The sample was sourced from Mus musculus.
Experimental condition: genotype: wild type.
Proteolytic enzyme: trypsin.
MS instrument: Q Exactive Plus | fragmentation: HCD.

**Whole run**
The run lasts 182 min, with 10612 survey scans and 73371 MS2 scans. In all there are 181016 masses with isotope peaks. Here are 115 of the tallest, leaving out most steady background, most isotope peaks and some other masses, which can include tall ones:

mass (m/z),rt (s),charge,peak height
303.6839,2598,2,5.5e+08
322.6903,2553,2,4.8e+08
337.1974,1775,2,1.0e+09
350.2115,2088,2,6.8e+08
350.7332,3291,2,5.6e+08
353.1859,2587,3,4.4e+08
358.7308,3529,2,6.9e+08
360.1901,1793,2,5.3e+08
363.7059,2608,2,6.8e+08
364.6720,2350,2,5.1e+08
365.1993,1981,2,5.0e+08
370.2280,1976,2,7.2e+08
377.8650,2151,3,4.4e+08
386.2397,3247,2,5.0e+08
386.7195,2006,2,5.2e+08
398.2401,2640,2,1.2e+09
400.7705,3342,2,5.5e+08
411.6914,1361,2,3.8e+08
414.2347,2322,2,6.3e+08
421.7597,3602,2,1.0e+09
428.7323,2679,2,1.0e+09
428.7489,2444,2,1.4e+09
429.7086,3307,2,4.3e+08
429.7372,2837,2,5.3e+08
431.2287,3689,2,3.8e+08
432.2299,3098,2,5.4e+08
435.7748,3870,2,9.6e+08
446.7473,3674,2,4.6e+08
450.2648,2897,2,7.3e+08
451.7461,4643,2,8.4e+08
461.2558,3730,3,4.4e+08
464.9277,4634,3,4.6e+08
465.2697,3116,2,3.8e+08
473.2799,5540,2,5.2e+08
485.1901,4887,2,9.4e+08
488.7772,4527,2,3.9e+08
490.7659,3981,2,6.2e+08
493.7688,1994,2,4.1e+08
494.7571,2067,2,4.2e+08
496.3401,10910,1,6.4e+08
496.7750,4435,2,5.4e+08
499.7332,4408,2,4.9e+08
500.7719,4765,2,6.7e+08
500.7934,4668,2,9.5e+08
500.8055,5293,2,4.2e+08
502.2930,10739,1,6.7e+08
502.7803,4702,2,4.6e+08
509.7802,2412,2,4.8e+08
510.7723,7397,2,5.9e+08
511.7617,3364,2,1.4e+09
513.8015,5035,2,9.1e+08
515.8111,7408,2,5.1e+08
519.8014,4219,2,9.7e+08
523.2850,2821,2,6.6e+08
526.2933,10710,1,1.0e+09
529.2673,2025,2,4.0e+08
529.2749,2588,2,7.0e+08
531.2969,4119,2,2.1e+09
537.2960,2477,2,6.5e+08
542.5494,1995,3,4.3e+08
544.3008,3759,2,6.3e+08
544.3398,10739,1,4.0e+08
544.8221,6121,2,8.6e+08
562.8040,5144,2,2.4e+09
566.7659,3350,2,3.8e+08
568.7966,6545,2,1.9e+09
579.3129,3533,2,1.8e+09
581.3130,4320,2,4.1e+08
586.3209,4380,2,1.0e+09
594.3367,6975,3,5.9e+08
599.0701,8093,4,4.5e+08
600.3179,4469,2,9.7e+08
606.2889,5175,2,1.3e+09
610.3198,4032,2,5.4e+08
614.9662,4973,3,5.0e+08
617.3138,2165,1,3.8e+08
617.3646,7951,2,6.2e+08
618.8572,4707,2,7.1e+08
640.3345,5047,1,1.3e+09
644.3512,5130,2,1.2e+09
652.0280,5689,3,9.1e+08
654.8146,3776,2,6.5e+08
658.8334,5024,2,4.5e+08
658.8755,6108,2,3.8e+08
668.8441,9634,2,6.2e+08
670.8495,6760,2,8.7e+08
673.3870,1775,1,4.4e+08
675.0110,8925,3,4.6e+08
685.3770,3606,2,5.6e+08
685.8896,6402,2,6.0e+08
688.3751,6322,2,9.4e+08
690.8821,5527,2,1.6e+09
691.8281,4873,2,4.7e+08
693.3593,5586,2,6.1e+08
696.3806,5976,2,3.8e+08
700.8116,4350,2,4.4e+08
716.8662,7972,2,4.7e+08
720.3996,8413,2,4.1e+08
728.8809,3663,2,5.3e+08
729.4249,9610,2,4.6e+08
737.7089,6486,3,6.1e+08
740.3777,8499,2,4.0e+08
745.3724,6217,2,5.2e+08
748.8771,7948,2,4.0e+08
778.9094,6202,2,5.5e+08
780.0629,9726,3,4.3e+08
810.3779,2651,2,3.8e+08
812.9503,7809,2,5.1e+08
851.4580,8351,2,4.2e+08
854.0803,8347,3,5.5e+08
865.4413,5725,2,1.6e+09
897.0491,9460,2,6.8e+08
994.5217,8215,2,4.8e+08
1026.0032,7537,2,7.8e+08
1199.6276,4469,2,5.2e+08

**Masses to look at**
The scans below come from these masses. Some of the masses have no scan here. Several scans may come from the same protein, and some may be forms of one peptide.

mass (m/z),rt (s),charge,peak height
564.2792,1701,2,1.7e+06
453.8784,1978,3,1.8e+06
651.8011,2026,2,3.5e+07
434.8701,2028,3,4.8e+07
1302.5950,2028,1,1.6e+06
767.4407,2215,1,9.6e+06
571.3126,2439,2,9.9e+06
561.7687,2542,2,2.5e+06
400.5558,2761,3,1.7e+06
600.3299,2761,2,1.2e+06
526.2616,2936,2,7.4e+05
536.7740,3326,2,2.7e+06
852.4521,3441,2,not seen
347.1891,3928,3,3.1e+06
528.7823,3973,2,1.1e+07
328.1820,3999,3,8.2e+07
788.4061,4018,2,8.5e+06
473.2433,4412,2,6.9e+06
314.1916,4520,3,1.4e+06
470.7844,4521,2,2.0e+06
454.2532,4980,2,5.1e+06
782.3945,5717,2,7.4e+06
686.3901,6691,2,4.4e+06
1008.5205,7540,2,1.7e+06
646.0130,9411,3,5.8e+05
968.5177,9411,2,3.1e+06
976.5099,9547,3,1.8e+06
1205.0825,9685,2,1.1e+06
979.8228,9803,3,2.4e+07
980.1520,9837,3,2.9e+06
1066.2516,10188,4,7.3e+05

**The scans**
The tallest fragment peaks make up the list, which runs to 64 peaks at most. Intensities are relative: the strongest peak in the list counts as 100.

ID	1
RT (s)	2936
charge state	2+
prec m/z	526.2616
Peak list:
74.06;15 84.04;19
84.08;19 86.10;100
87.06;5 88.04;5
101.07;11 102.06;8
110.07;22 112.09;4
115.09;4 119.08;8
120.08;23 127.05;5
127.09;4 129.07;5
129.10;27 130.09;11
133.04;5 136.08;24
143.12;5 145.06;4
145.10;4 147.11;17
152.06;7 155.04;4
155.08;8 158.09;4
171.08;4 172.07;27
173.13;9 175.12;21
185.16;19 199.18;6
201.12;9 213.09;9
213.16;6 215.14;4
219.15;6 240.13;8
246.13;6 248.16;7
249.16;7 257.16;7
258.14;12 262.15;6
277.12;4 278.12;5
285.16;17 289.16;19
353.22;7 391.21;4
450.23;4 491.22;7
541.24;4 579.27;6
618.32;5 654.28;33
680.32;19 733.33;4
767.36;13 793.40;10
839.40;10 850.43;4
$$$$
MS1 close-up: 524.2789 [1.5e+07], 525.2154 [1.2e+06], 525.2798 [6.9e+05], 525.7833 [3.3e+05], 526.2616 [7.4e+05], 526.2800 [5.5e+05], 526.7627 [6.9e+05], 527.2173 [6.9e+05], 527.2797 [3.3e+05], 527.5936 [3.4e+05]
Best hit: GNLIYSDNR (prob. 99%)
Protein: Glutamate receptor ionotropic, NMDA 2A (Grin2a, P35436)
Annotation: [(86.10, "imm. L/I"), (654.28, "y5"), (172.07, "b2"), (136.08, "imm. Y"), (175.12, "y1"), (289.16, "y2"), (285.16, "b3"), (767.36, "y6"), (491.22, "y4"), (257.16, "a3"), (87.06, "imm. N"), (88.04, "imm. D"), (112.09, "imm. R-NH3"), (158.09, "y1-NH3"), (155.04, "b2-NH3")]

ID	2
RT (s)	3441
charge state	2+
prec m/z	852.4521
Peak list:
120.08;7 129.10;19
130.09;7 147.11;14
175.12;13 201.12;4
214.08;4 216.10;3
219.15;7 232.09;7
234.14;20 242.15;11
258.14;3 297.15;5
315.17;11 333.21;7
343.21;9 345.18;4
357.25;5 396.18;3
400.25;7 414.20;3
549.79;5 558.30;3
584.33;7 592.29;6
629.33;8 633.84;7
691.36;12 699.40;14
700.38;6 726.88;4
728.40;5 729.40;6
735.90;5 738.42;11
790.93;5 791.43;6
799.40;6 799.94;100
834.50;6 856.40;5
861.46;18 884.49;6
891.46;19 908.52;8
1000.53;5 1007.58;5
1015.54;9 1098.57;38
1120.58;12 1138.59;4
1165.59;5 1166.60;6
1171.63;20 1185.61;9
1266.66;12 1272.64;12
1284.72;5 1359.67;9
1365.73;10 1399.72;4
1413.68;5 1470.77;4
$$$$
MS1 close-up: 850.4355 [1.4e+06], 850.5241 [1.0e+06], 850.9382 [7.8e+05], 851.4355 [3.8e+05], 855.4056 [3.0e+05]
Best hit: KADIGVAM(+57.02)GIVGSDVSK (prob. 75%)
Protein: Sodium/potassium-transporting ATPase subunit alpha-1 (Atp1a1, Q8VDN2), if the peptide is right
Annotation: [(234.14, "y2"), (129.10, "y1-H2O"), (861.46, "y9"), (147.11, "y1"), (1120.58, "y11"), (691.36, "y7"), (315.17, "b3"), (130.09, "y1-NH3"), (333.21, "y3"), (584.33, "b6"), (592.29, "y6"), (297.15, "b3-H2O"), (726.88, "b15-H2O²⁺"), (1470.77, "b15")]

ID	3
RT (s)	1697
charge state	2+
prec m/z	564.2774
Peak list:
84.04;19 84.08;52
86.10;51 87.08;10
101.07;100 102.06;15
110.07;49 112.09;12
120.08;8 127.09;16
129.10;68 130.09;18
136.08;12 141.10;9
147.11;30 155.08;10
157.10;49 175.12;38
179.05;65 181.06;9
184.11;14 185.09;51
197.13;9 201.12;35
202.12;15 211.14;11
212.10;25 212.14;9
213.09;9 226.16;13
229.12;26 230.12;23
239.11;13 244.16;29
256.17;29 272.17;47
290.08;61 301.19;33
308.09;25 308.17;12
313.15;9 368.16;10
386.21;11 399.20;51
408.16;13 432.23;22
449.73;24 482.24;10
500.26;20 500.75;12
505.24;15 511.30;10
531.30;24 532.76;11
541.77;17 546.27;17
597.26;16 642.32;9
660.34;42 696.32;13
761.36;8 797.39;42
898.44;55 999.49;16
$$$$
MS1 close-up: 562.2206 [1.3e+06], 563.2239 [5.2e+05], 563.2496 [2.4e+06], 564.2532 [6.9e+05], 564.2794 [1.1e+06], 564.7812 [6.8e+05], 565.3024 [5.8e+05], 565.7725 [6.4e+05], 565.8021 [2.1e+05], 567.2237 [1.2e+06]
Best hit: (+57.02)-ATTHEVMGPK (prob. 90%)
Protein: Clathrin coat assembly protein AP180 (Snap91, Q61548)
Annotation: [(101.07, "a1"), (129.10, "y1-H2O"), (898.44, "y8"), (84.08, "imm. K-NH3"), (399.20, "y7²⁺"), (110.07, "imm. H"), (797.39, "y7"), (660.34, "y6"), (201.12, "int. EV-CO"), (301.19, "y3"), (147.11, "y1"), (244.16, "y2"), (229.12, "int. EV"), (212.10, "b2-H2O"), (531.30, "y5"), (449.73, "y8²⁺"), (230.12, "b2"), (432.23, "y4"), (84.04, "imm. E-H2O"), (130.09, "y1-NH3"), (999.49, "y9"), (597.26, "b5"), (127.09, "int. GP-CO"), (202.12, "a2"), (102.06, "imm. E"), (239.11, "int. TH"), (226.16, "y2-H2O"), (696.32, "b6"), (155.08, "int. GP"), (368.16, "int. THE"), (642.32, "y6-H2O"), (313.15, "b3-H2O")]

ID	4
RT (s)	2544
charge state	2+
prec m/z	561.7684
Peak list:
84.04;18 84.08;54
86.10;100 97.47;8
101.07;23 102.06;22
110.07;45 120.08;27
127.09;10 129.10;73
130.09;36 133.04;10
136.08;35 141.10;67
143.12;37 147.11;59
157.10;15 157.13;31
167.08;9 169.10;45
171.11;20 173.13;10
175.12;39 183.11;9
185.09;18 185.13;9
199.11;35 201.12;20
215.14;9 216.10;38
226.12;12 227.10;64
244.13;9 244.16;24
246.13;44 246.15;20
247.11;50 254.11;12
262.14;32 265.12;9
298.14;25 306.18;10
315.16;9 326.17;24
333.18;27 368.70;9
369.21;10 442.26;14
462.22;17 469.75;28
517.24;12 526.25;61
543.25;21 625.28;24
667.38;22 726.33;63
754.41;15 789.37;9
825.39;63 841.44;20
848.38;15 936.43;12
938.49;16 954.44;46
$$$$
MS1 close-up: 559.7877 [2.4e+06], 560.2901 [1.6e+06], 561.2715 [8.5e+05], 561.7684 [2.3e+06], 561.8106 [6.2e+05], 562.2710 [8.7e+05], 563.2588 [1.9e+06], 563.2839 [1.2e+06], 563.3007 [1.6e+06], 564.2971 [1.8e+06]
Best hit: APEVTYEADK (prob. 99%)
Protein: Large ribosomal subunit protein mL38 (Mrpl38, Q8K2M0)
Annotation: [(129.10, "y1-H2O"), (141.10, "a2"), (726.33, "y6"), (825.39, "y7"), (526.25, "y9²⁺"), (147.11, "y1"), (84.08, "imm. K-NH3"), (954.44, "y8"), (169.10, "b2"), (130.09, "y1-NH3"), (136.08, "imm. Y"), (262.14, "y2"), (333.18, "y3"), (298.14, "b3"), (625.28, "y5"), (326.17, "int. PEV"), (102.06, "imm. E"), (84.04, "imm. E-H2O"), (462.22, "y4"), (517.24, "y9-H2O²⁺"), (936.43, "y8-H2O"), (315.16, "y3-H2O"), (244.13, "y2-H2O")]

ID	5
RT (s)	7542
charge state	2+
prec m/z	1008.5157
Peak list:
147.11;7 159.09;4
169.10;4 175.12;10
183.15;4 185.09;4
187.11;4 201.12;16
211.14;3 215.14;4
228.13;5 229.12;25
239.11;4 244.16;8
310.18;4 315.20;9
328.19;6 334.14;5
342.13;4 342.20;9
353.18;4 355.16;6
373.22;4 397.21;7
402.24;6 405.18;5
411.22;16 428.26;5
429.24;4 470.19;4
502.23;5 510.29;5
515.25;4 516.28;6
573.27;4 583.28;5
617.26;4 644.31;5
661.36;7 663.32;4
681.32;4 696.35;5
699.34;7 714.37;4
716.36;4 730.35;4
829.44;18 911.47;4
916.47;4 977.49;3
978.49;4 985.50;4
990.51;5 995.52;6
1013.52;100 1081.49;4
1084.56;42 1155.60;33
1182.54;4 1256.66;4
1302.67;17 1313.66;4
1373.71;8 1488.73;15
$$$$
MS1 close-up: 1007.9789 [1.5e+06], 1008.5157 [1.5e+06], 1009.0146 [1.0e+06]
Best hit: DLLSVDAFAAPSPASTASPAK (prob. 99%)
Protein: Clathrin coat assembly protein AP180 (Snap91, Q61548)
Annotation: [(1013.52, "y11"), (1084.56, "y12"), (1155.60, "y13"), (229.12, "b2"), (829.44, "y9"), (1302.67, "y14"), (201.12, "a2"), (411.22, "b4-H2O"), (1488.73, "y16"), (315.20, "y3"), (342.20, "b3"), (1373.71, "y15"), (661.36, "y7"), (147.11, "y1"), (402.24, "y4"), (995.52, "y11-H2O"), (510.29, "b5-H2O"), (405.18, "int. DAFA"), (334.14, "int. DAF"), (696.35, "b7-H2O"), (353.18, "int. APSP"), (916.47, "y10"), (429.24, "b4"), (169.10, "int. AP"), (714.37, "b7"), (187.11, "int. SV"), (515.25, "int. PASTAS"), (185.09, "int. PS"), (985.50, "b10-H2O")]

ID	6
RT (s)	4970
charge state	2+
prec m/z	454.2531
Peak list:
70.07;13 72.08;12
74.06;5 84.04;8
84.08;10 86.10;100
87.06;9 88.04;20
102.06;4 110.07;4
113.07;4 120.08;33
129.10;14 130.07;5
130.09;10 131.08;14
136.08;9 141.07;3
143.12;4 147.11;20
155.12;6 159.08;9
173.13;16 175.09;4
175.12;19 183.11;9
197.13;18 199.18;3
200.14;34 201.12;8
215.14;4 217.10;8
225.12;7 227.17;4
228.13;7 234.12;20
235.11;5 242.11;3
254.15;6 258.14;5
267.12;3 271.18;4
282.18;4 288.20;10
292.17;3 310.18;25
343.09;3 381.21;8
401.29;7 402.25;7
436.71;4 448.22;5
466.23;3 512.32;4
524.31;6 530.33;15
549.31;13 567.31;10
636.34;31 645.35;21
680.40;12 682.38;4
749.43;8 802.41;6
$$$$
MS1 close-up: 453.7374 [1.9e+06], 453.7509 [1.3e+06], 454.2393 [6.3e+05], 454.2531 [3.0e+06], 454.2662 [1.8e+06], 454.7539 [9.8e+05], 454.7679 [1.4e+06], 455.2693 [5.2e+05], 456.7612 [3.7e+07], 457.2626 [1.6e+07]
Best hit: ASLSFLNR (prob. 95%)
Protein: Palmitoyl-protein thioesterase ABHD10, mitochondrial (Abhd10, Q6PE15)
Annotation: [(86.10, "imm. L/I"), (120.08, "imm. F"), (636.34, "y5"), (175.12, "y1"), (131.08, "a2"), (549.31, "y4"), (87.06, "imm. N"), (159.08, "b2"), (749.43, "y6"), (402.25, "y3"), (254.15, "b3-H2O"), (141.07, "b2-H2O")]

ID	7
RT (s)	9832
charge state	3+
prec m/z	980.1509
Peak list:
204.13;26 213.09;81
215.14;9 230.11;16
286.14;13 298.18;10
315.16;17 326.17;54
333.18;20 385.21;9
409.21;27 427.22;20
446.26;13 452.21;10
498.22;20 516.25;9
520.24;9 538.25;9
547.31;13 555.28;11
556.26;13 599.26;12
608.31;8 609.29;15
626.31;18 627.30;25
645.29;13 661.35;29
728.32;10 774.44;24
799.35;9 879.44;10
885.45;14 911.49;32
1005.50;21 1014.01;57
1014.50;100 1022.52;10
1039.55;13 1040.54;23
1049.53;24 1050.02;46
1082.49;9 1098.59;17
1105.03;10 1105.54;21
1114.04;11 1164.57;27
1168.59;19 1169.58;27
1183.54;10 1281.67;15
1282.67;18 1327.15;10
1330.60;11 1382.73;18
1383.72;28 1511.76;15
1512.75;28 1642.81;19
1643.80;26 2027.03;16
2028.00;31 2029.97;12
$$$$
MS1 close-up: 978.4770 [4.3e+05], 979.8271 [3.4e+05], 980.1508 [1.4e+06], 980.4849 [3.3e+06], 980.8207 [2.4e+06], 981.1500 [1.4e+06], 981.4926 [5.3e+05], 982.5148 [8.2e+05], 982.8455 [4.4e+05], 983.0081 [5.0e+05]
Best hit: GDIPDLTQ(+0.98)APSSLMETLEQHLNTLEGK (prob. 70%); GDIPDLTQAPSSLMETLEQ(+0.98)HLNTLEGK (prob. 15%)
Same sequence; the site is what is uncertain.
Protein: Clathrin coat assembly protein AP180 (Snap91, Q61548)
Annotation for the first candidate: [(1014.50, "y18²⁺ isotope"), (213.09, "int. PD"), (1014.01, "y18²⁺"), (326.17, "int. DIP"), (1050.02, "y19²⁺ isotope"), (911.49, "y8"), (661.35, "y6"), (1164.57, "y21²⁺"), (1643.80, "y14 isotope"), (204.13, "y2"), (627.30, "int. PDLTQ(+0.98)A"), (774.44, "y7"), (1049.53, "y19²⁺"), (1005.50, "y18-NH3²⁺"), (1105.54, "y20-NH3²⁺"), (498.22, "b5"), (427.22, "int. PDLT"), (333.18, "y3"), (1642.81, "y14"), (1168.59, "y10"), (1382.73, "y12"), (1282.67, "y11 isotope"), (315.16, "y3-H2O"), (2027.03, "y18"), (1511.76, "y13"), (1281.67, "y11"), (286.14, "b3"), (547.31, "y5"), (556.26, "int. PDLTQ(+0.98)"), (645.29, "int. PSSLME"), (1039.55, "y9"), (446.26, "y4"), (1114.04, "y20²⁺"), (1022.52, "y9-NH3"), (1327.15, "y24²⁺"), (1183.54, "b12"), (1105.03, "y20-H2O²⁺"), (516.25, "int. PSSLM"), (385.21, "int. PSSL"), (215.14, "int. LT")]

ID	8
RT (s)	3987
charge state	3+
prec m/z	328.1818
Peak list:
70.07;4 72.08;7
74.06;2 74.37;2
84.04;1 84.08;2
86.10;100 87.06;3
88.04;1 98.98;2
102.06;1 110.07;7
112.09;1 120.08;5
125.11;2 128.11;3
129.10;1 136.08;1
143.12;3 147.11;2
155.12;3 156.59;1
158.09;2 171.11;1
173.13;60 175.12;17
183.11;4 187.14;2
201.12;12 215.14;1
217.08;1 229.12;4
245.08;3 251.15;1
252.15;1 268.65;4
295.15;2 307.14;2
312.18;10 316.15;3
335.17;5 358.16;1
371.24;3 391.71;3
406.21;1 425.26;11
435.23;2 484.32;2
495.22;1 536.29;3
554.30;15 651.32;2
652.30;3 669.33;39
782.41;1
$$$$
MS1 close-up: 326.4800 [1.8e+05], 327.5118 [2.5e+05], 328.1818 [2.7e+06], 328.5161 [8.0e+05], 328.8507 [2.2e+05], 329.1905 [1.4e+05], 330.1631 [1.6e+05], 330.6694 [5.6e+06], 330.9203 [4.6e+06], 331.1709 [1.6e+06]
Best hit: LSLDELHR (prob. 99%)
Protein: Sodium/potassium-transporting ATPase subunit alpha-1 (Atp1a1, Q8VDN2)
Annotation: [(86.10, "imm. L/I"), (173.13, "a2"), (669.33, "y5"), (175.12, "y1"), (554.30, "y4"), (201.12, "b2"), (425.26, "y3"), (312.18, "y2"), (110.07, "imm. H"), (335.17, "y5²⁺"), (229.12, "int. LD"), (183.11, "b2-H2O"), (268.65, "y4-H2O²⁺"), (245.08, "int. DE"), (316.15, "int. SLD"), (536.29, "y4-H2O"), (391.71, "y6²⁺"), (652.30, "y5-NH3"), (435.23, "y7²⁺"), (295.15, "y2-NH3"), (651.32, "y5-H2O"), (158.09, "y1-NH3"), (102.06, "imm. E"), (217.08, "int. DE-CO"), (112.09, "imm. R-NH3"), (156.59, "y2²⁺"), (782.41, "y6"), (251.15, "int. LH"), (358.16, "int. LDE"), (88.04, "imm. D"), (84.04, "imm. E-H2O"), (495.22, "int. DELH")]

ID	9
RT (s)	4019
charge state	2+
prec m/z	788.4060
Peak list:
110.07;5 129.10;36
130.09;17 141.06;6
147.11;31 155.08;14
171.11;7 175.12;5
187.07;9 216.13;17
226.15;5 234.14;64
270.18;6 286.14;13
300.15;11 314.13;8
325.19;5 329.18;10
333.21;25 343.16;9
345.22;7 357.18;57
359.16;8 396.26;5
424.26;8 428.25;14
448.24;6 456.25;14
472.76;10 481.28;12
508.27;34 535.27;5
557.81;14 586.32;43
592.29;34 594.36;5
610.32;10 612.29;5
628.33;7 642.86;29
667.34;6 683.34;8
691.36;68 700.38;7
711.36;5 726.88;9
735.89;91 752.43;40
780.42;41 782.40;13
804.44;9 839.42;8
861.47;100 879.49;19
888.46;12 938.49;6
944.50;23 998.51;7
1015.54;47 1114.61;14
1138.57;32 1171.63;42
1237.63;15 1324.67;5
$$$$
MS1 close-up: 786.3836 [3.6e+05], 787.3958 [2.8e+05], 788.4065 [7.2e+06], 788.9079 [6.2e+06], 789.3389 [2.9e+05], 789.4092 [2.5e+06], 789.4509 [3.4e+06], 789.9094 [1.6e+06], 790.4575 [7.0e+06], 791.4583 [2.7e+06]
Best hit: no peptide assigned

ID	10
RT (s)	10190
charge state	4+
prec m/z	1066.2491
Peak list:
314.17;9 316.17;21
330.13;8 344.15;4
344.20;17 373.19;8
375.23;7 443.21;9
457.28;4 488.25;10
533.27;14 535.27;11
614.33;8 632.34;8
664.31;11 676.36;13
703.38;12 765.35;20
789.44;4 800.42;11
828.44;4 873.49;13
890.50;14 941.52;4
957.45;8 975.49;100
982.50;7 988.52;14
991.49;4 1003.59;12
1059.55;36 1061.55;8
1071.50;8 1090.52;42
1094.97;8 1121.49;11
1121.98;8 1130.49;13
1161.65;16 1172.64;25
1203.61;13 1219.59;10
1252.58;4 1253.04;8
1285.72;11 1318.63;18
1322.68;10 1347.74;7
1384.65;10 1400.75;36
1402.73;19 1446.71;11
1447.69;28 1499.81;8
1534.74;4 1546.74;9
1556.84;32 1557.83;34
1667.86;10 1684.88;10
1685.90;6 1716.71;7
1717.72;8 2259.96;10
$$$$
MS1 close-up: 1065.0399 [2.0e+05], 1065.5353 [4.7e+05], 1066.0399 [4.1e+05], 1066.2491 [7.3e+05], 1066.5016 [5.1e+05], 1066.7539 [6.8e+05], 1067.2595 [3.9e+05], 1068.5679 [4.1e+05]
Best hit: SFSDC(+57.02)EPDDNHLSIVTLEEAPFVIVEDIDPLTETC(+57.02)VR (prob. 90%)
Protein: Glutamate receptor ionotropic, NMDA 2A (Grin2a, P35436)
Annotation: [(975.49, "y8"), (1090.52, "y9"), (1447.69, "y12"), (765.35, "y6"), (1318.63, "y11"), (344.20, "int. PFV"), (1130.49, "b20²⁺"), (1203.61, "y10"), (1121.49, "b20-H2O²⁺"), (664.31, "y5"), (535.27, "y4"), (2259.96, "b20"), (488.25, "y8²⁺"), (1546.74, "y13"), (443.21, "int. LEEA"), (1717.72, "b15 isotope"), (330.13, "int. EEA"), (1094.97, "b19²⁺"), (1121.98, "b20-NH3²⁺"), (1716.71, "b15"), (344.15, "int. VED"), (457.28, "int. PFVI")]

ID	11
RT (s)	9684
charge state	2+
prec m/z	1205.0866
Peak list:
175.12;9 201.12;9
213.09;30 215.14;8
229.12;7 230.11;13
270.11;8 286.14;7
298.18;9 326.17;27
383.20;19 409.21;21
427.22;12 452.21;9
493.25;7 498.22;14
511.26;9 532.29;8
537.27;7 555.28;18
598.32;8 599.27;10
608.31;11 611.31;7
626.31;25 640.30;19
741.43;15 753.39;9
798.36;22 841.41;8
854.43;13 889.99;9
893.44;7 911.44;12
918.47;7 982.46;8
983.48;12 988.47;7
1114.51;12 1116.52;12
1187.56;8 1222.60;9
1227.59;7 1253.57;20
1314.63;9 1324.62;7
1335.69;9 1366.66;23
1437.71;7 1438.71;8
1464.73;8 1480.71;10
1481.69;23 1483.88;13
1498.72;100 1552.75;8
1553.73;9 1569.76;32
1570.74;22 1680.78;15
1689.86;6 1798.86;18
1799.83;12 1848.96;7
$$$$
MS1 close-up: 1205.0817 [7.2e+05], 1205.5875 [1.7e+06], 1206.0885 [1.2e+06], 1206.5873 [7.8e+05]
Best hit: GDIPDLTQAPSSLMETLEQHLN (prob. 99%)
Protein: Clathrin coat assembly protein AP180 (Snap91, Q61548)
Annotation: [(1498.72, "y13"), (1569.76, "y14"), (213.09, "int. PD"), (326.17, "int. DIP"), (626.31, "int. PDLTQA"), (1481.69, "y13-NH3"), (383.20, "y3"), (640.30, "y5"), (555.28, "int. PDLTQ"), (1798.86, "y16"), (1680.78, "y15-NH3"), (498.22, "b5"), (230.11, "int. TQ"), (854.43, "y7"), (911.44, "b9"), (1114.51, "y9"), (983.48, "y8"), (1480.71, "y13-H2O"), (1314.63, "y11"), (753.39, "y6"), (201.12, "int. SL"), (511.26, "y4"), (1552.75, "y14-NH3"), (215.14, "int. LT"), (893.44, "b9-H2O"), (1227.59, "y10"), (229.12, "y2-NH3"), (493.25, "y4-H2O"), (611.31, "b6"), (286.14, "b3")]

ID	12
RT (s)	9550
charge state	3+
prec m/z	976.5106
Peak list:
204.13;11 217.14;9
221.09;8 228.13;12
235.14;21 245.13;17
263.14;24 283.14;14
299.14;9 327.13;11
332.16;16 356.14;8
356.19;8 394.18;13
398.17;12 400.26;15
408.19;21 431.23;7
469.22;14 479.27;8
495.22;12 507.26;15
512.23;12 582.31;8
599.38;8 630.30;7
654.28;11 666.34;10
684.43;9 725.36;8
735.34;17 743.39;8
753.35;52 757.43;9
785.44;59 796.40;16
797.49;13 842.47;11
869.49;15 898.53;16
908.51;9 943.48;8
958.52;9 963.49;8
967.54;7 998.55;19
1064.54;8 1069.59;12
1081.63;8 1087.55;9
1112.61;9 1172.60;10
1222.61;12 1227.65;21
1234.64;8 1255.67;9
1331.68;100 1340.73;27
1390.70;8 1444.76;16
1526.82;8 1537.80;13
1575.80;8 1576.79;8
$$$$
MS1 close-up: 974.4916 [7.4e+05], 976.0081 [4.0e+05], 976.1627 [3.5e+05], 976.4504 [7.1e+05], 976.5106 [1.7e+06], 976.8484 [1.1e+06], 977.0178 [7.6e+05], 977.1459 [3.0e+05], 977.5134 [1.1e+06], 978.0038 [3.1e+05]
Best hit: PGVVQYLGETQFAPGQWAGVVLDDPVGK (prob. 90%)
Protein: CAP-Gly domain-containing linker protein 2 (Clip2, Q9Z0H8)
Annotation: [(998.55, "y10"), (796.40, "y16-NH3²⁺"), (400.26, "y4"), (1537.80, "y15"), (1069.59, "y11"), (204.13, "y2"), (842.47, "y8"), (1172.60, "b11"), (757.43, "b7"), (1255.67, "y12"), (743.39, "y7"), (943.48, "b9"), (1390.70, "b13"), (630.30, "y6")]

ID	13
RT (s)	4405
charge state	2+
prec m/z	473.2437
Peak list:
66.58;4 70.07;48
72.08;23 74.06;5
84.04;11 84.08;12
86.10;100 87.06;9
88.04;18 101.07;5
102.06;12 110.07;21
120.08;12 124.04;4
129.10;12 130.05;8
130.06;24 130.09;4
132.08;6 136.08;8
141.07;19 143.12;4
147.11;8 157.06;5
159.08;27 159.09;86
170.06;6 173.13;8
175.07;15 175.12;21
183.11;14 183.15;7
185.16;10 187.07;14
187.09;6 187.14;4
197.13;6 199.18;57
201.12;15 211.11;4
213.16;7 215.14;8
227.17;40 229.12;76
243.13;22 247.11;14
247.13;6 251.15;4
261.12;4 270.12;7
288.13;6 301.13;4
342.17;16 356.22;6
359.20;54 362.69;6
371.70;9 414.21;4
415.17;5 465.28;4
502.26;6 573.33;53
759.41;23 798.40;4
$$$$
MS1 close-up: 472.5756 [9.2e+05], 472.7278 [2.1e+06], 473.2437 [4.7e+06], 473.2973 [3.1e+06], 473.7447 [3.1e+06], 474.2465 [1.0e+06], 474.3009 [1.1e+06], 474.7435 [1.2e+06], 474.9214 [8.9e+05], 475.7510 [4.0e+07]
Best hit: GEWTLPSR (prob. 90%)
Protein: Palmitoyl-protein thioesterase ABHD10, mitochondrial (Abhd10, Q6PE15)
Annotation: [(86.10, "imm. L/I"), (159.09, "imm. W"), (359.20, "y3"), (573.33, "y5"), (70.07, "imm. P"), (159.08, "a2"), (759.41, "y6"), (175.12, "y1"), (342.17, "y3-NH3"), (187.07, "b2"), (102.06, "imm. E"), (84.04, "imm. E-H2O"), (371.70, "y6-NH3²⁺"), (215.14, "int. TL"), (270.12, "int. WT-H2O"), (197.13, "int. TL-H2O"), (288.13, "int. WT"), (74.06, "imm. T"), (187.14, "int. TL-CO")]

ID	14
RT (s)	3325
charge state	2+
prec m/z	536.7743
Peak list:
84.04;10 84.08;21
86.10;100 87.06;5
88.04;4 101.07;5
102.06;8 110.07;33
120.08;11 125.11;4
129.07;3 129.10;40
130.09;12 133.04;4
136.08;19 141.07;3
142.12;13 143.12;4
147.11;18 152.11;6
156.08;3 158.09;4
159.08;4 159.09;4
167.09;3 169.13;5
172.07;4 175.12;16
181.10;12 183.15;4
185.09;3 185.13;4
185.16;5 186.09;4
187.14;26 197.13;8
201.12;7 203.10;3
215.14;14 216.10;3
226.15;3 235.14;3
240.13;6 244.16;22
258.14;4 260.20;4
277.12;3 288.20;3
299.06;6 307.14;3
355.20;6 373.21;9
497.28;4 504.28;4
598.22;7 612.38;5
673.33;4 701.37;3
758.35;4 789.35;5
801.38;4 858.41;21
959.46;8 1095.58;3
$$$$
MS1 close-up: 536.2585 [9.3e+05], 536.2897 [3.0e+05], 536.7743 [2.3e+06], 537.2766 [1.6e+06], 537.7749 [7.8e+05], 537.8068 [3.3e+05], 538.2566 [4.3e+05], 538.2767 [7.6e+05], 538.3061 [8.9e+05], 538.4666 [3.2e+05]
Best hit: LTGGANWQ(+0.98)PK (prob. 95%)
Protein: Clathrin coat assembly protein AP180 (Snap91, Q61548)
Annotation: [(86.10, "imm. L/I"), (129.10, "y1-H2O"), (187.14, "a2"), (244.16, "y2"), (858.41, "y8"), (84.08, "imm. K-NH3"), (147.11, "y1"), (215.14, "b2"), (130.09, "y1-NH3"), (373.21, "y3"), (197.13, "b2-H2O"), (959.46, "y9"), (355.20, "y3-H2O"), (101.07, "int. GA-CO"), (87.06, "imm. N"), (159.08, "int. TG"), (159.09, "imm. W"), (158.09, "int. AN-CO"), (673.33, "y5"), (186.09, "int. AN"), (216.10, "int. TGG"), (141.07, "int. TG-H2O"), (129.07, "int. GA"), (226.15, "y2-H2O")]

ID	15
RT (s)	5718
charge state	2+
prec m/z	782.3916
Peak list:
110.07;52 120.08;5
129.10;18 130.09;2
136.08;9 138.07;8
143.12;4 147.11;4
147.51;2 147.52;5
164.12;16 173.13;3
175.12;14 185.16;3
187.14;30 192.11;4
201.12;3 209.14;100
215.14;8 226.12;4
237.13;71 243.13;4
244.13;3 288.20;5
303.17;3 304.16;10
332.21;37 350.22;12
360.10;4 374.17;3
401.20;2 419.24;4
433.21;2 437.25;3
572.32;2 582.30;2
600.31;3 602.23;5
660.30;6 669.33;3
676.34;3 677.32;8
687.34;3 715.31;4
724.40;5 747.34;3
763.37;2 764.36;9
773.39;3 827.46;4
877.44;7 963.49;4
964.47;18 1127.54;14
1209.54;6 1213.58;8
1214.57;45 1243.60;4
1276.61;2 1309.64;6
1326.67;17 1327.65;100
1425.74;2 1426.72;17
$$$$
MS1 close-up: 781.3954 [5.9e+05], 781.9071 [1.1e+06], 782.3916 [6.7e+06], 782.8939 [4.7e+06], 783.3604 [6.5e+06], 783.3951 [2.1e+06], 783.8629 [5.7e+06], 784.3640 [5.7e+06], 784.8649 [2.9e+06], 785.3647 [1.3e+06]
Best hit: no peptide assigned
Seems to contain ions of: HVISYSLSPFEQR, charge 2, m/z 781.90; its peaks: y1 175.12, b2 237.13, b3 350.22, b4 437.25, b5 600.31, y5 676.34, b6 687.34, y6 763.37, y8 963.49, y10 1213.58, y11 1326.67, y12 1425.74

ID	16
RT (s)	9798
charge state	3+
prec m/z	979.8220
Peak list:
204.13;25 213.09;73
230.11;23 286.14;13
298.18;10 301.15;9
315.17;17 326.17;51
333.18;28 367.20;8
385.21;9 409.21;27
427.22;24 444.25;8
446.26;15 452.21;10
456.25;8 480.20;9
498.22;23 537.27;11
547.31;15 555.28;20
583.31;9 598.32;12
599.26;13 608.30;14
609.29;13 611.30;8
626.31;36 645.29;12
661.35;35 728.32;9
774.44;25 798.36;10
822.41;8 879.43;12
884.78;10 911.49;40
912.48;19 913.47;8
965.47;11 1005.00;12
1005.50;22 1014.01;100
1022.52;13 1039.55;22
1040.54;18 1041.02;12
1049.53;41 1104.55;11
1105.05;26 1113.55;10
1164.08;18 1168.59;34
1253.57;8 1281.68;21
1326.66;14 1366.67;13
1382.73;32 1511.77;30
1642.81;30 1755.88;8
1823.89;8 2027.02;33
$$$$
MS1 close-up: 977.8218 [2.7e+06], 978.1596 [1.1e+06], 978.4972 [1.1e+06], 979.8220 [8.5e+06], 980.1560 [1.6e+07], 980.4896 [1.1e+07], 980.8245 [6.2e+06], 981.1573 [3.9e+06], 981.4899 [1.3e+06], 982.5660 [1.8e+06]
Against scan 11, this peptide measures about 528.29 Da heavier. Shared peaks include that scan's b3, b5 and b6. Moved by the same mass: scan 11's y3 to 911.49 (y8 here), y4 to 1039.55 (y9 here), y5 to 1168.59 (y10 here), y6 to 1281.68 (y11 here), y7 to 1382.73 (y12 here).
Best hit: GDIPDLTQAPSSLMETLEQHLNTLEGK (prob. 99%)
Protein: Clathrin coat assembly protein AP180 (Snap91, Q61548)
Annotation: [(1014.01, "y18²⁺"), (213.09, "int. PD"), (326.17, "int. DIP"), (1049.53, "y19²⁺"), (911.49, "y8"), (626.31, "int. PDLTQA"), (661.35, "y6"), (1168.59, "y10"), (2027.02, "y18"), (1382.73, "y12"), (1642.81, "y14"), (1511.77, "y13"), (333.18, "y3"), (1105.05, "y20-NH3²⁺"), (774.44, "y7"), (204.13, "y2"), (427.22, "int. PDLT"), (498.22, "b5"), (230.11, "int. TQ"), (1039.55, "y9"), (1005.50, "y18-NH3²⁺"), (1281.68, "y11"), (555.28, "int. PDLTQ"), (1164.08, "y21²⁺"), (315.17, "y3-H2O"), (547.31, "y5"), (446.26, "y4"), (1326.66, "y24²⁺"), (1022.52, "y9-NH3"), (286.14, "b3"), (645.29, "int. PSSLME"), (1005.00, "y18-H2O²⁺"), (1041.02, "y19-NH3²⁺"), (965.47, "y17²⁺"), (1104.55, "y20-H2O²⁺"), (884.78, "y24³⁺"), (1113.55, "y20²⁺"), (301.15, "int. TQA"), (385.21, "int. PSSL"), (583.31, "a6"), (1755.88, "y15"), (611.30, "b6"), (456.25, "y8²⁺")]

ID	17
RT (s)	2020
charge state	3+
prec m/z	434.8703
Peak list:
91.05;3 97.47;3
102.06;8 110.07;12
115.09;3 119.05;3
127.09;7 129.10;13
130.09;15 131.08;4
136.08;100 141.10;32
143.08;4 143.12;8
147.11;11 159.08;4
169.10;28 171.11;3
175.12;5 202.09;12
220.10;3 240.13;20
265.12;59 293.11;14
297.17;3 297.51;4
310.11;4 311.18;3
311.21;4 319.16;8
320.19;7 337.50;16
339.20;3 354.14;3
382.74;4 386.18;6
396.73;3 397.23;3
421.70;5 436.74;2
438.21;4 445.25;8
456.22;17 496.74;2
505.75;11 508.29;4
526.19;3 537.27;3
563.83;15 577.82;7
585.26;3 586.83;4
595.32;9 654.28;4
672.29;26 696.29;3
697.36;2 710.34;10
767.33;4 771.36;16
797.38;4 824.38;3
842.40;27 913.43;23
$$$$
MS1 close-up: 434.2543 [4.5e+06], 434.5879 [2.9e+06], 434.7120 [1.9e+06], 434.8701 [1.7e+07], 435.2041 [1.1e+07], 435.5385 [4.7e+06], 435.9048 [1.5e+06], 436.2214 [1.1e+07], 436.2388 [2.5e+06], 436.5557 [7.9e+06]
Best hit: YEPAAVSEHGDK (prob. 99%)
Protein: Sodium/potassium-transporting ATPase subunit alpha-1 (Atp1a1, Q8VDN2)
Annotation: [(136.08, "imm. Y"), (265.12, "a2"), (141.10, "int. PA-CO"), (169.10, "int. PA"), (842.40, "y8"), (672.29, "y6"), (913.43, "y9"), (240.13, "int. PAA"), (456.22, "y4"), (771.36, "y7"), (337.50, "y10³⁺"), (130.09, "y1-NH3"), (293.11, "b2"), (129.10, "y1-H2O"), (110.07, "imm. H"), (147.11, "y1"), (505.75, "y10²⁺"), (143.12, "int. AV-CO"), (319.16, "y3"), (102.06, "imm. E"), (386.18, "y7²⁺"), (421.70, "y8²⁺"), (438.21, "y4-H2O"), (310.11, "int. HGD"), (654.28, "y6-H2O"), (143.08, "int. AA"), (354.14, "int. SEH"), (585.26, "y5"), (115.09, "int. AA-CO"), (220.10, "y4-NH3²⁺"), (171.11, "int. AV"), (339.20, "int. PAAV"), (496.74, "y10-H2O²⁺")]

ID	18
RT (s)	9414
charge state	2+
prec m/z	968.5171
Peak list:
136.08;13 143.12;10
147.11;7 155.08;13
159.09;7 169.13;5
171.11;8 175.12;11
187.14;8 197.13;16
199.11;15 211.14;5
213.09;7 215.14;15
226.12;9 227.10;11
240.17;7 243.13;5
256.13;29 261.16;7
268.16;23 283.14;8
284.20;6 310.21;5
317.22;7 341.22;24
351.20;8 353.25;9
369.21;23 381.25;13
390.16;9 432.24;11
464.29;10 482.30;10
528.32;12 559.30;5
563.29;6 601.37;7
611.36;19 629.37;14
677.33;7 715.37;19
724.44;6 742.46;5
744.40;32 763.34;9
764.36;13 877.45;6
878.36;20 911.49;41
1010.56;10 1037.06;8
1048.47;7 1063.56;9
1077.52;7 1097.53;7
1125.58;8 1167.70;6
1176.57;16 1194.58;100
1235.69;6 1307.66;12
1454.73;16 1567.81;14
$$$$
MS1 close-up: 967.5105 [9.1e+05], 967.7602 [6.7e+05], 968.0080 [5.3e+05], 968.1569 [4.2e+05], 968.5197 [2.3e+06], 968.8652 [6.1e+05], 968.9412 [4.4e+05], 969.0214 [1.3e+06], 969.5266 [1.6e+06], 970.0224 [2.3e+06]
Best hit: TPGIIFIPGYLSNMN(+0.98)GIK (prob. 99%)
Protein: Palmitoyl-protein thioesterase ABHD10, mitochondrial (Abhd10, Q6PE15)
Annotation: [(1194.58, "y11"), (256.13, "b3"), (341.22, "a4"), (369.21, "b4"), (268.16, "int. PGI"), (611.36, "b6-H2O"), (1454.73, "y13"), (1176.57, "y11-H2O"), (199.11, "b2"), (629.37, "b6"), (1567.81, "y14"), (155.08, "int. PG"), (381.25, "int. PGII"), (136.08, "imm. Y"), (764.36, "y7"), (1307.66, "y12"), (528.32, "int. PGIIF"), (432.24, "y4"), (482.30, "b5"), (464.29, "b5-H2O"), (351.20, "b4-H2O"), (171.11, "a2"), (261.16, "int. IF"), (147.11, "y1"), (317.22, "y3"), (677.33, "y6"), (1097.53, "y10"), (563.29, "y5"), (724.44, "b7-H2O"), (877.45, "y8"), (284.20, "int. GII"), (742.46, "b7"), (211.14, "int. IP")]

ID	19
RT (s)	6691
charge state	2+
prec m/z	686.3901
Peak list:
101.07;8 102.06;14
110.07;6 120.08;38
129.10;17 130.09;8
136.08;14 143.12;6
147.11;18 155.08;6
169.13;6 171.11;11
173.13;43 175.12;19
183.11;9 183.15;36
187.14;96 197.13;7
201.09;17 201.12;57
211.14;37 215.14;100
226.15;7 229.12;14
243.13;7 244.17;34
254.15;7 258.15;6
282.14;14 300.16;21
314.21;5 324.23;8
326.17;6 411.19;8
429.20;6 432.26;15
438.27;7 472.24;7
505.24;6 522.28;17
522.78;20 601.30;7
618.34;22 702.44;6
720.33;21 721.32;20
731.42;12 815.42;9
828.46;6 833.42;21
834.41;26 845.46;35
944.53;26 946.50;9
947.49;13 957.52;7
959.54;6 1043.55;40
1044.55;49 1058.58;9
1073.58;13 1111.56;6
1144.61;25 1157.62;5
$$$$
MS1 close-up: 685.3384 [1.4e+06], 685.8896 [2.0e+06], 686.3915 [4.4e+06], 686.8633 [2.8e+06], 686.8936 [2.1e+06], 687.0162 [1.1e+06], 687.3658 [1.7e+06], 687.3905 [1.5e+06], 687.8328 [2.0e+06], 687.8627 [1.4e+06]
Best hit: TIIPLISQC(+57.02)TPK with an M+1 precursor (prob. 90%)
Protein: Malate dehydrogenase, mitochondrial (Mdh2, P08249)
Annotation: [(215.14, "b2"), (187.14, "a2"), (1043.55, "y9"), (244.17, "y2"), (833.42, "y7"), (720.33, "y6"), (147.11, "y1"), (522.28, "y9²⁺"), (129.10, "y1-H2O"), (947.49, "y8 isotope"), (946.50, "y8"), (130.09, "y1-NH3"), (324.23, "int. IIP"), (101.07, "imm. Q"), (197.13, "b2-H2O"), (226.15, "y2-H2O"), (505.24, "y4"), (314.21, "int. LIS")]
Probably mixed in: EVAEVNLWGTVR, charge 2, m/z 686.86; its peaks: y1 175.12, b2 229.12, b3 300.16, b4 429.20, y4 432.26, y5 618.34, y6 731.42, y7 845.46, y8 944.53, y9 1073.58, y10 1144.61

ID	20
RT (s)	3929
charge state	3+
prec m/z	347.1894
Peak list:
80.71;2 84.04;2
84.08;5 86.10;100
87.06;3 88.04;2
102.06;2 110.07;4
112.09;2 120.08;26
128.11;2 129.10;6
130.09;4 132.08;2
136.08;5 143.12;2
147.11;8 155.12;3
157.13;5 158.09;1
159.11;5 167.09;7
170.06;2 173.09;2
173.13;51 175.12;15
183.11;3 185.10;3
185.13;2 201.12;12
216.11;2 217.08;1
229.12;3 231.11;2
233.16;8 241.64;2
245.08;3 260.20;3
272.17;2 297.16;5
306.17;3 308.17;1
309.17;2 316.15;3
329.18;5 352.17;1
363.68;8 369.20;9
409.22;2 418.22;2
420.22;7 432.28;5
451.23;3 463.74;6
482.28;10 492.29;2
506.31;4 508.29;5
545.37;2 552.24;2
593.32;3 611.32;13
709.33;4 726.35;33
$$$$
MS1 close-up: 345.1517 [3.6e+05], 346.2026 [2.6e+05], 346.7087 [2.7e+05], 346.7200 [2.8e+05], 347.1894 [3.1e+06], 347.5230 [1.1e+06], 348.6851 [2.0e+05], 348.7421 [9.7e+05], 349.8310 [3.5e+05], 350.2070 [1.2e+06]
Compared with scan 8, the neutral mass is about 57.02 Da heavier. Shared peaks include scan 8's b2 and y1. Shifted by that mass, divided by the ion's charge: scan 8's y2 to 369.20, y2²⁺ to 185.10, y3 to 482.28, y4 to 611.32, y5 to 726.35.
Best hit: LSLDELH(+57.02)R (prob. 90%)
Protein: Sodium/potassium-transporting ATPase subunit alpha-1 (Atp1a1, Q8VDN2)
Annotation: [(86.10, "imm. L/I"), (173.13, "a2"), (726.35, "y5"), (175.12, "y1"), (611.32, "y4"), (201.12, "b2"), (482.28, "y3"), (369.20, "y2"), (363.68, "y5²⁺"), (420.22, "y6²⁺"), (463.74, "y7²⁺"), (297.16, "y4-H2O²⁺"), (110.07, "imm. H"), (709.33, "y5-NH3"), (306.17, "y4²⁺"), (183.11, "b2-H2O"), (593.32, "y4-H2O"), (316.15, "int. SLD"), (229.12, "int. LD"), (245.08, "int. DE"), (185.10, "y2²⁺"), (112.09, "imm. R-NH3"), (241.64, "y3²⁺"), (552.24, "int. DELH(+57.02)"), (84.04, "imm. E-H2O"), (102.06, "imm. E"), (88.04, "imm. D"), (217.08, "int. DE-CO"), (352.17, "y2-NH3"), (308.17, "int. LH(+57.02)"), (158.09, "y1-NH3")]

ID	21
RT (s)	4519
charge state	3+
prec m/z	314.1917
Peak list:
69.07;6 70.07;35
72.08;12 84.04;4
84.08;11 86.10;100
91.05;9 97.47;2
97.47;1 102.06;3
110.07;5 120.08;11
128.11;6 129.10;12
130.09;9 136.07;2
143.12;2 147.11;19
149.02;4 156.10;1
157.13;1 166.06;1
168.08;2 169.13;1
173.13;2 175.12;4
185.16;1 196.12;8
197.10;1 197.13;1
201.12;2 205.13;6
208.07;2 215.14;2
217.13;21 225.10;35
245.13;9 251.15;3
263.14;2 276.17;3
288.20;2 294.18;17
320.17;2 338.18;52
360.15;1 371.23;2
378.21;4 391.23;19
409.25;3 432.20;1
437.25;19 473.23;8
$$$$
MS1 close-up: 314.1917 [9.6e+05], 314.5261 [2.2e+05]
Best hit: SHIVIPFK (prob. 99%)
Protein: Amyloid beta precursor like protein 2 (Aplp2, Q06335)
Annotation: [(86.10, "imm. L/I"), (338.18, "b3"), (70.07, "imm. P"), (225.10, "b2"), (217.13, "int. PF-CO"), (147.11, "y1"), (437.25, "b4"), (391.23, "y3"), (294.18, "y2"), (72.08, "imm. V"), (129.10, "y1-H2O"), (84.08, "imm. K-NH3"), (120.08, "imm. F"), (130.09, "y1-NH3"), (245.13, "int. PF"), (196.12, "y3²⁺"), (110.07, "imm. H"), (251.15, "int. HI"), (409.25, "a4"), (276.17, "y2-H2O"), (320.17, "b3-H2O"), (197.10, "a2")]

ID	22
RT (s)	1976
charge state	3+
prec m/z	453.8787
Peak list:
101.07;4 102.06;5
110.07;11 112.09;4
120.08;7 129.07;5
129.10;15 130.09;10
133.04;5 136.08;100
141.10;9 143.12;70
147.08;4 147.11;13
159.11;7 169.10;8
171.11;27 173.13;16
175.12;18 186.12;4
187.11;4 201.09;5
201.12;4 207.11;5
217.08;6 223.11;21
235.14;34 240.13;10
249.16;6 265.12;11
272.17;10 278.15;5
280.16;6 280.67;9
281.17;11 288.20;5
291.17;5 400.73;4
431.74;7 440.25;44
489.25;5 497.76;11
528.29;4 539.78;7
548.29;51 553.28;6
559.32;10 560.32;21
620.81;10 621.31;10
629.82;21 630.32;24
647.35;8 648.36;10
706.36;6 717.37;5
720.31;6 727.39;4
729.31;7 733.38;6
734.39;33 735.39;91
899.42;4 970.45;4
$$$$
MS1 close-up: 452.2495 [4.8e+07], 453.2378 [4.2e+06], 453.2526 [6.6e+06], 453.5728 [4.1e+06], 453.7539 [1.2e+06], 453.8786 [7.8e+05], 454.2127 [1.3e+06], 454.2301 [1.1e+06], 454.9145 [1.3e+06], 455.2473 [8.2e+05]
Best hit: YEPAAVSEH(+57.02)GDK (prob. 30%)
Protein: Sodium/potassium-transporting ATPase subunit alpha-1 (Atp1a1, Q8VDN2), if the peptide is right
Annotation: [(136.08, "imm. Y"), (129.10, "y1-H2O"), (147.11, "y1"), (265.12, "a2"), (110.07, "imm. H"), (130.09, "y1-NH3"), (729.31, "y6"), (102.06, "imm. E"), (970.45, "y9"), (899.42, "y8")]

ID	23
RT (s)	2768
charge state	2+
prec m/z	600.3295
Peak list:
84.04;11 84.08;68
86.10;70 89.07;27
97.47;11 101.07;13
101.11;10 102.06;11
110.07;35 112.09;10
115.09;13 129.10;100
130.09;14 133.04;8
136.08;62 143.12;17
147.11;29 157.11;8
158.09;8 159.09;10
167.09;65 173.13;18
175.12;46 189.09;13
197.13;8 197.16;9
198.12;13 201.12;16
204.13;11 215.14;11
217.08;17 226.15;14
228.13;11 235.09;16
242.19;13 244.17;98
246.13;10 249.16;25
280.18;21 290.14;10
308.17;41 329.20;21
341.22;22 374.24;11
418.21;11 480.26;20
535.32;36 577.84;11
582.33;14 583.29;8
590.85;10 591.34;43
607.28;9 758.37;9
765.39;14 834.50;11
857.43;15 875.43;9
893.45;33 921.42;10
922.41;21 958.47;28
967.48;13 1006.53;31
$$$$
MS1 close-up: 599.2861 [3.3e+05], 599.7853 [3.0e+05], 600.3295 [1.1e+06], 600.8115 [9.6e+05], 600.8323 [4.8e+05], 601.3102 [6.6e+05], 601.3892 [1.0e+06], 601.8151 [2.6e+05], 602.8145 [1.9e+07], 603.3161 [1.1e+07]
Best hit: KLTGGANWQPK (prob. 90%)
Protein: Clathrin coat assembly protein AP180 (Snap91, Q61548)
Annotation: [(129.10, "y1-H2O"), (244.17, "y2"), (86.10, "imm. L/I"), (84.08, "imm. K-NH3"), (147.11, "y1"), (958.47, "y9"), (857.43, "y8"), (226.15, "y2-H2O"), (130.09, "y1-NH3"), (242.19, "b2"), (101.07, "imm. Q"), (84.04, "imm. Q-NH3"), (159.09, "imm. W"), (101.11, "a1")]

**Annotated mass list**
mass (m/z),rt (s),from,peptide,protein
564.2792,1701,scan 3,(+57.02)-ATTHEVMGPK,Snap91
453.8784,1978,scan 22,YEPAAVSEH(+57.02)GDK (only a guess),"Atp1a1, if the peptide is right"
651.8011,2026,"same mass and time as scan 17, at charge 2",YEPAAVSEHGDK,Atp1a1
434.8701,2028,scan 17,YEPAAVSEHGDK,Atp1a1
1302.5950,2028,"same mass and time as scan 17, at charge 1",YEPAAVSEHGDK,Atp1a1
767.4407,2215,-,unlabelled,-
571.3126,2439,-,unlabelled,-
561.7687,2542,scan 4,APEVTYEADK,Mrpl38
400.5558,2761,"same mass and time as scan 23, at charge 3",KLTGGANWQPK,Snap91
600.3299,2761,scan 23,KLTGGANWQPK,Snap91
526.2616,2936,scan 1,GNLIYSDNR,Grin2a
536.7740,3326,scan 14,LTGGANWQ(+0.98)PK,Snap91
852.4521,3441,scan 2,KADIGVAM(+57.02)GIVGSDVSK (uncertain),"Atp1a1, if the peptide is right"
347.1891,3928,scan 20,LSLDELH(+57.02)R,Atp1a1
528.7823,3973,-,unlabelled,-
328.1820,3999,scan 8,LSLDELHR,Atp1a1
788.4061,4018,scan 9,unlabelled,-
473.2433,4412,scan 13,GEWTLPSR,Abhd10
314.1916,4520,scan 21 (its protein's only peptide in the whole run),SHIVIPFK,Aplp2 (rests on one peptide)
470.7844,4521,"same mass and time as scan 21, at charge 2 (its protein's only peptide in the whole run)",SHIVIPFK,Aplp2 (rests on one peptide)
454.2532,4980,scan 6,ASLSFLNR,Abhd10
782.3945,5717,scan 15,unlabelled,-
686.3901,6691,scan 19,TIIPLISQC(+57.02)TPK with an M+1 precursor,Mdh2
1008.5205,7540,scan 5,DLLSVDAFAAPSPASTASPAK,Snap91
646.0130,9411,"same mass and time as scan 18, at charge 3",TPGIIFIPGYLSNMN(+0.98)GIK,Abhd10
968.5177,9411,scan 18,TPGIIFIPGYLSNMN(+0.98)GIK,Abhd10
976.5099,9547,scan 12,PGVVQYLGETQFAPGQWAGVVLDDPVGK,Clip2
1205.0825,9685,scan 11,GDIPDLTQAPSSLMETLEQHLN,Snap91
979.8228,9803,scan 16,GDIPDLTQAPSSLMETLEQHLNTLEGK,Snap91
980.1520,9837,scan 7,GDIPDLTQ(+0.98)APSSLMETLEQHLNTLEGK (site uncertain),Snap91
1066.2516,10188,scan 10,SFSDC(+57.02)EPDDNHLSIVTLEEAPFVIVEDIDPLTETC(+57.02)VR,Grin2a

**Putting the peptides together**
- Scans 1 and 10: 2 peptides of Glutamate receptor ionotropic, NMDA 2A (Grin2a, P35436). These scans cover residues 395-431 and 939-947 of its 1464 residues.
- Scans 3, 5, 7, 11, 14, 16 and 23: 6 peptides of Clathrin coat assembly protein AP180 (Snap91, Q61548). These scans cover residues 29-38, 262-288, 610-630 and 786-796 of its 901 residues.
- Scans 6, 13 and 18: 3 peptides of Palmitoyl-protein thioesterase ABHD10, mitochondrial (Abhd10, Q6PE15). These scans cover residues 44-51, 66-83 and 192-199 of its 297 residues.
- Scans 8, 17 and 20: 2 peptides of Sodium/potassium-transporting ATPase subunit alpha-1 (Atp1a1, Q8VDN2). These scans cover residues 10-21 and 46-53 of its 1023 residues. Scans 2 and 22 may belong here too.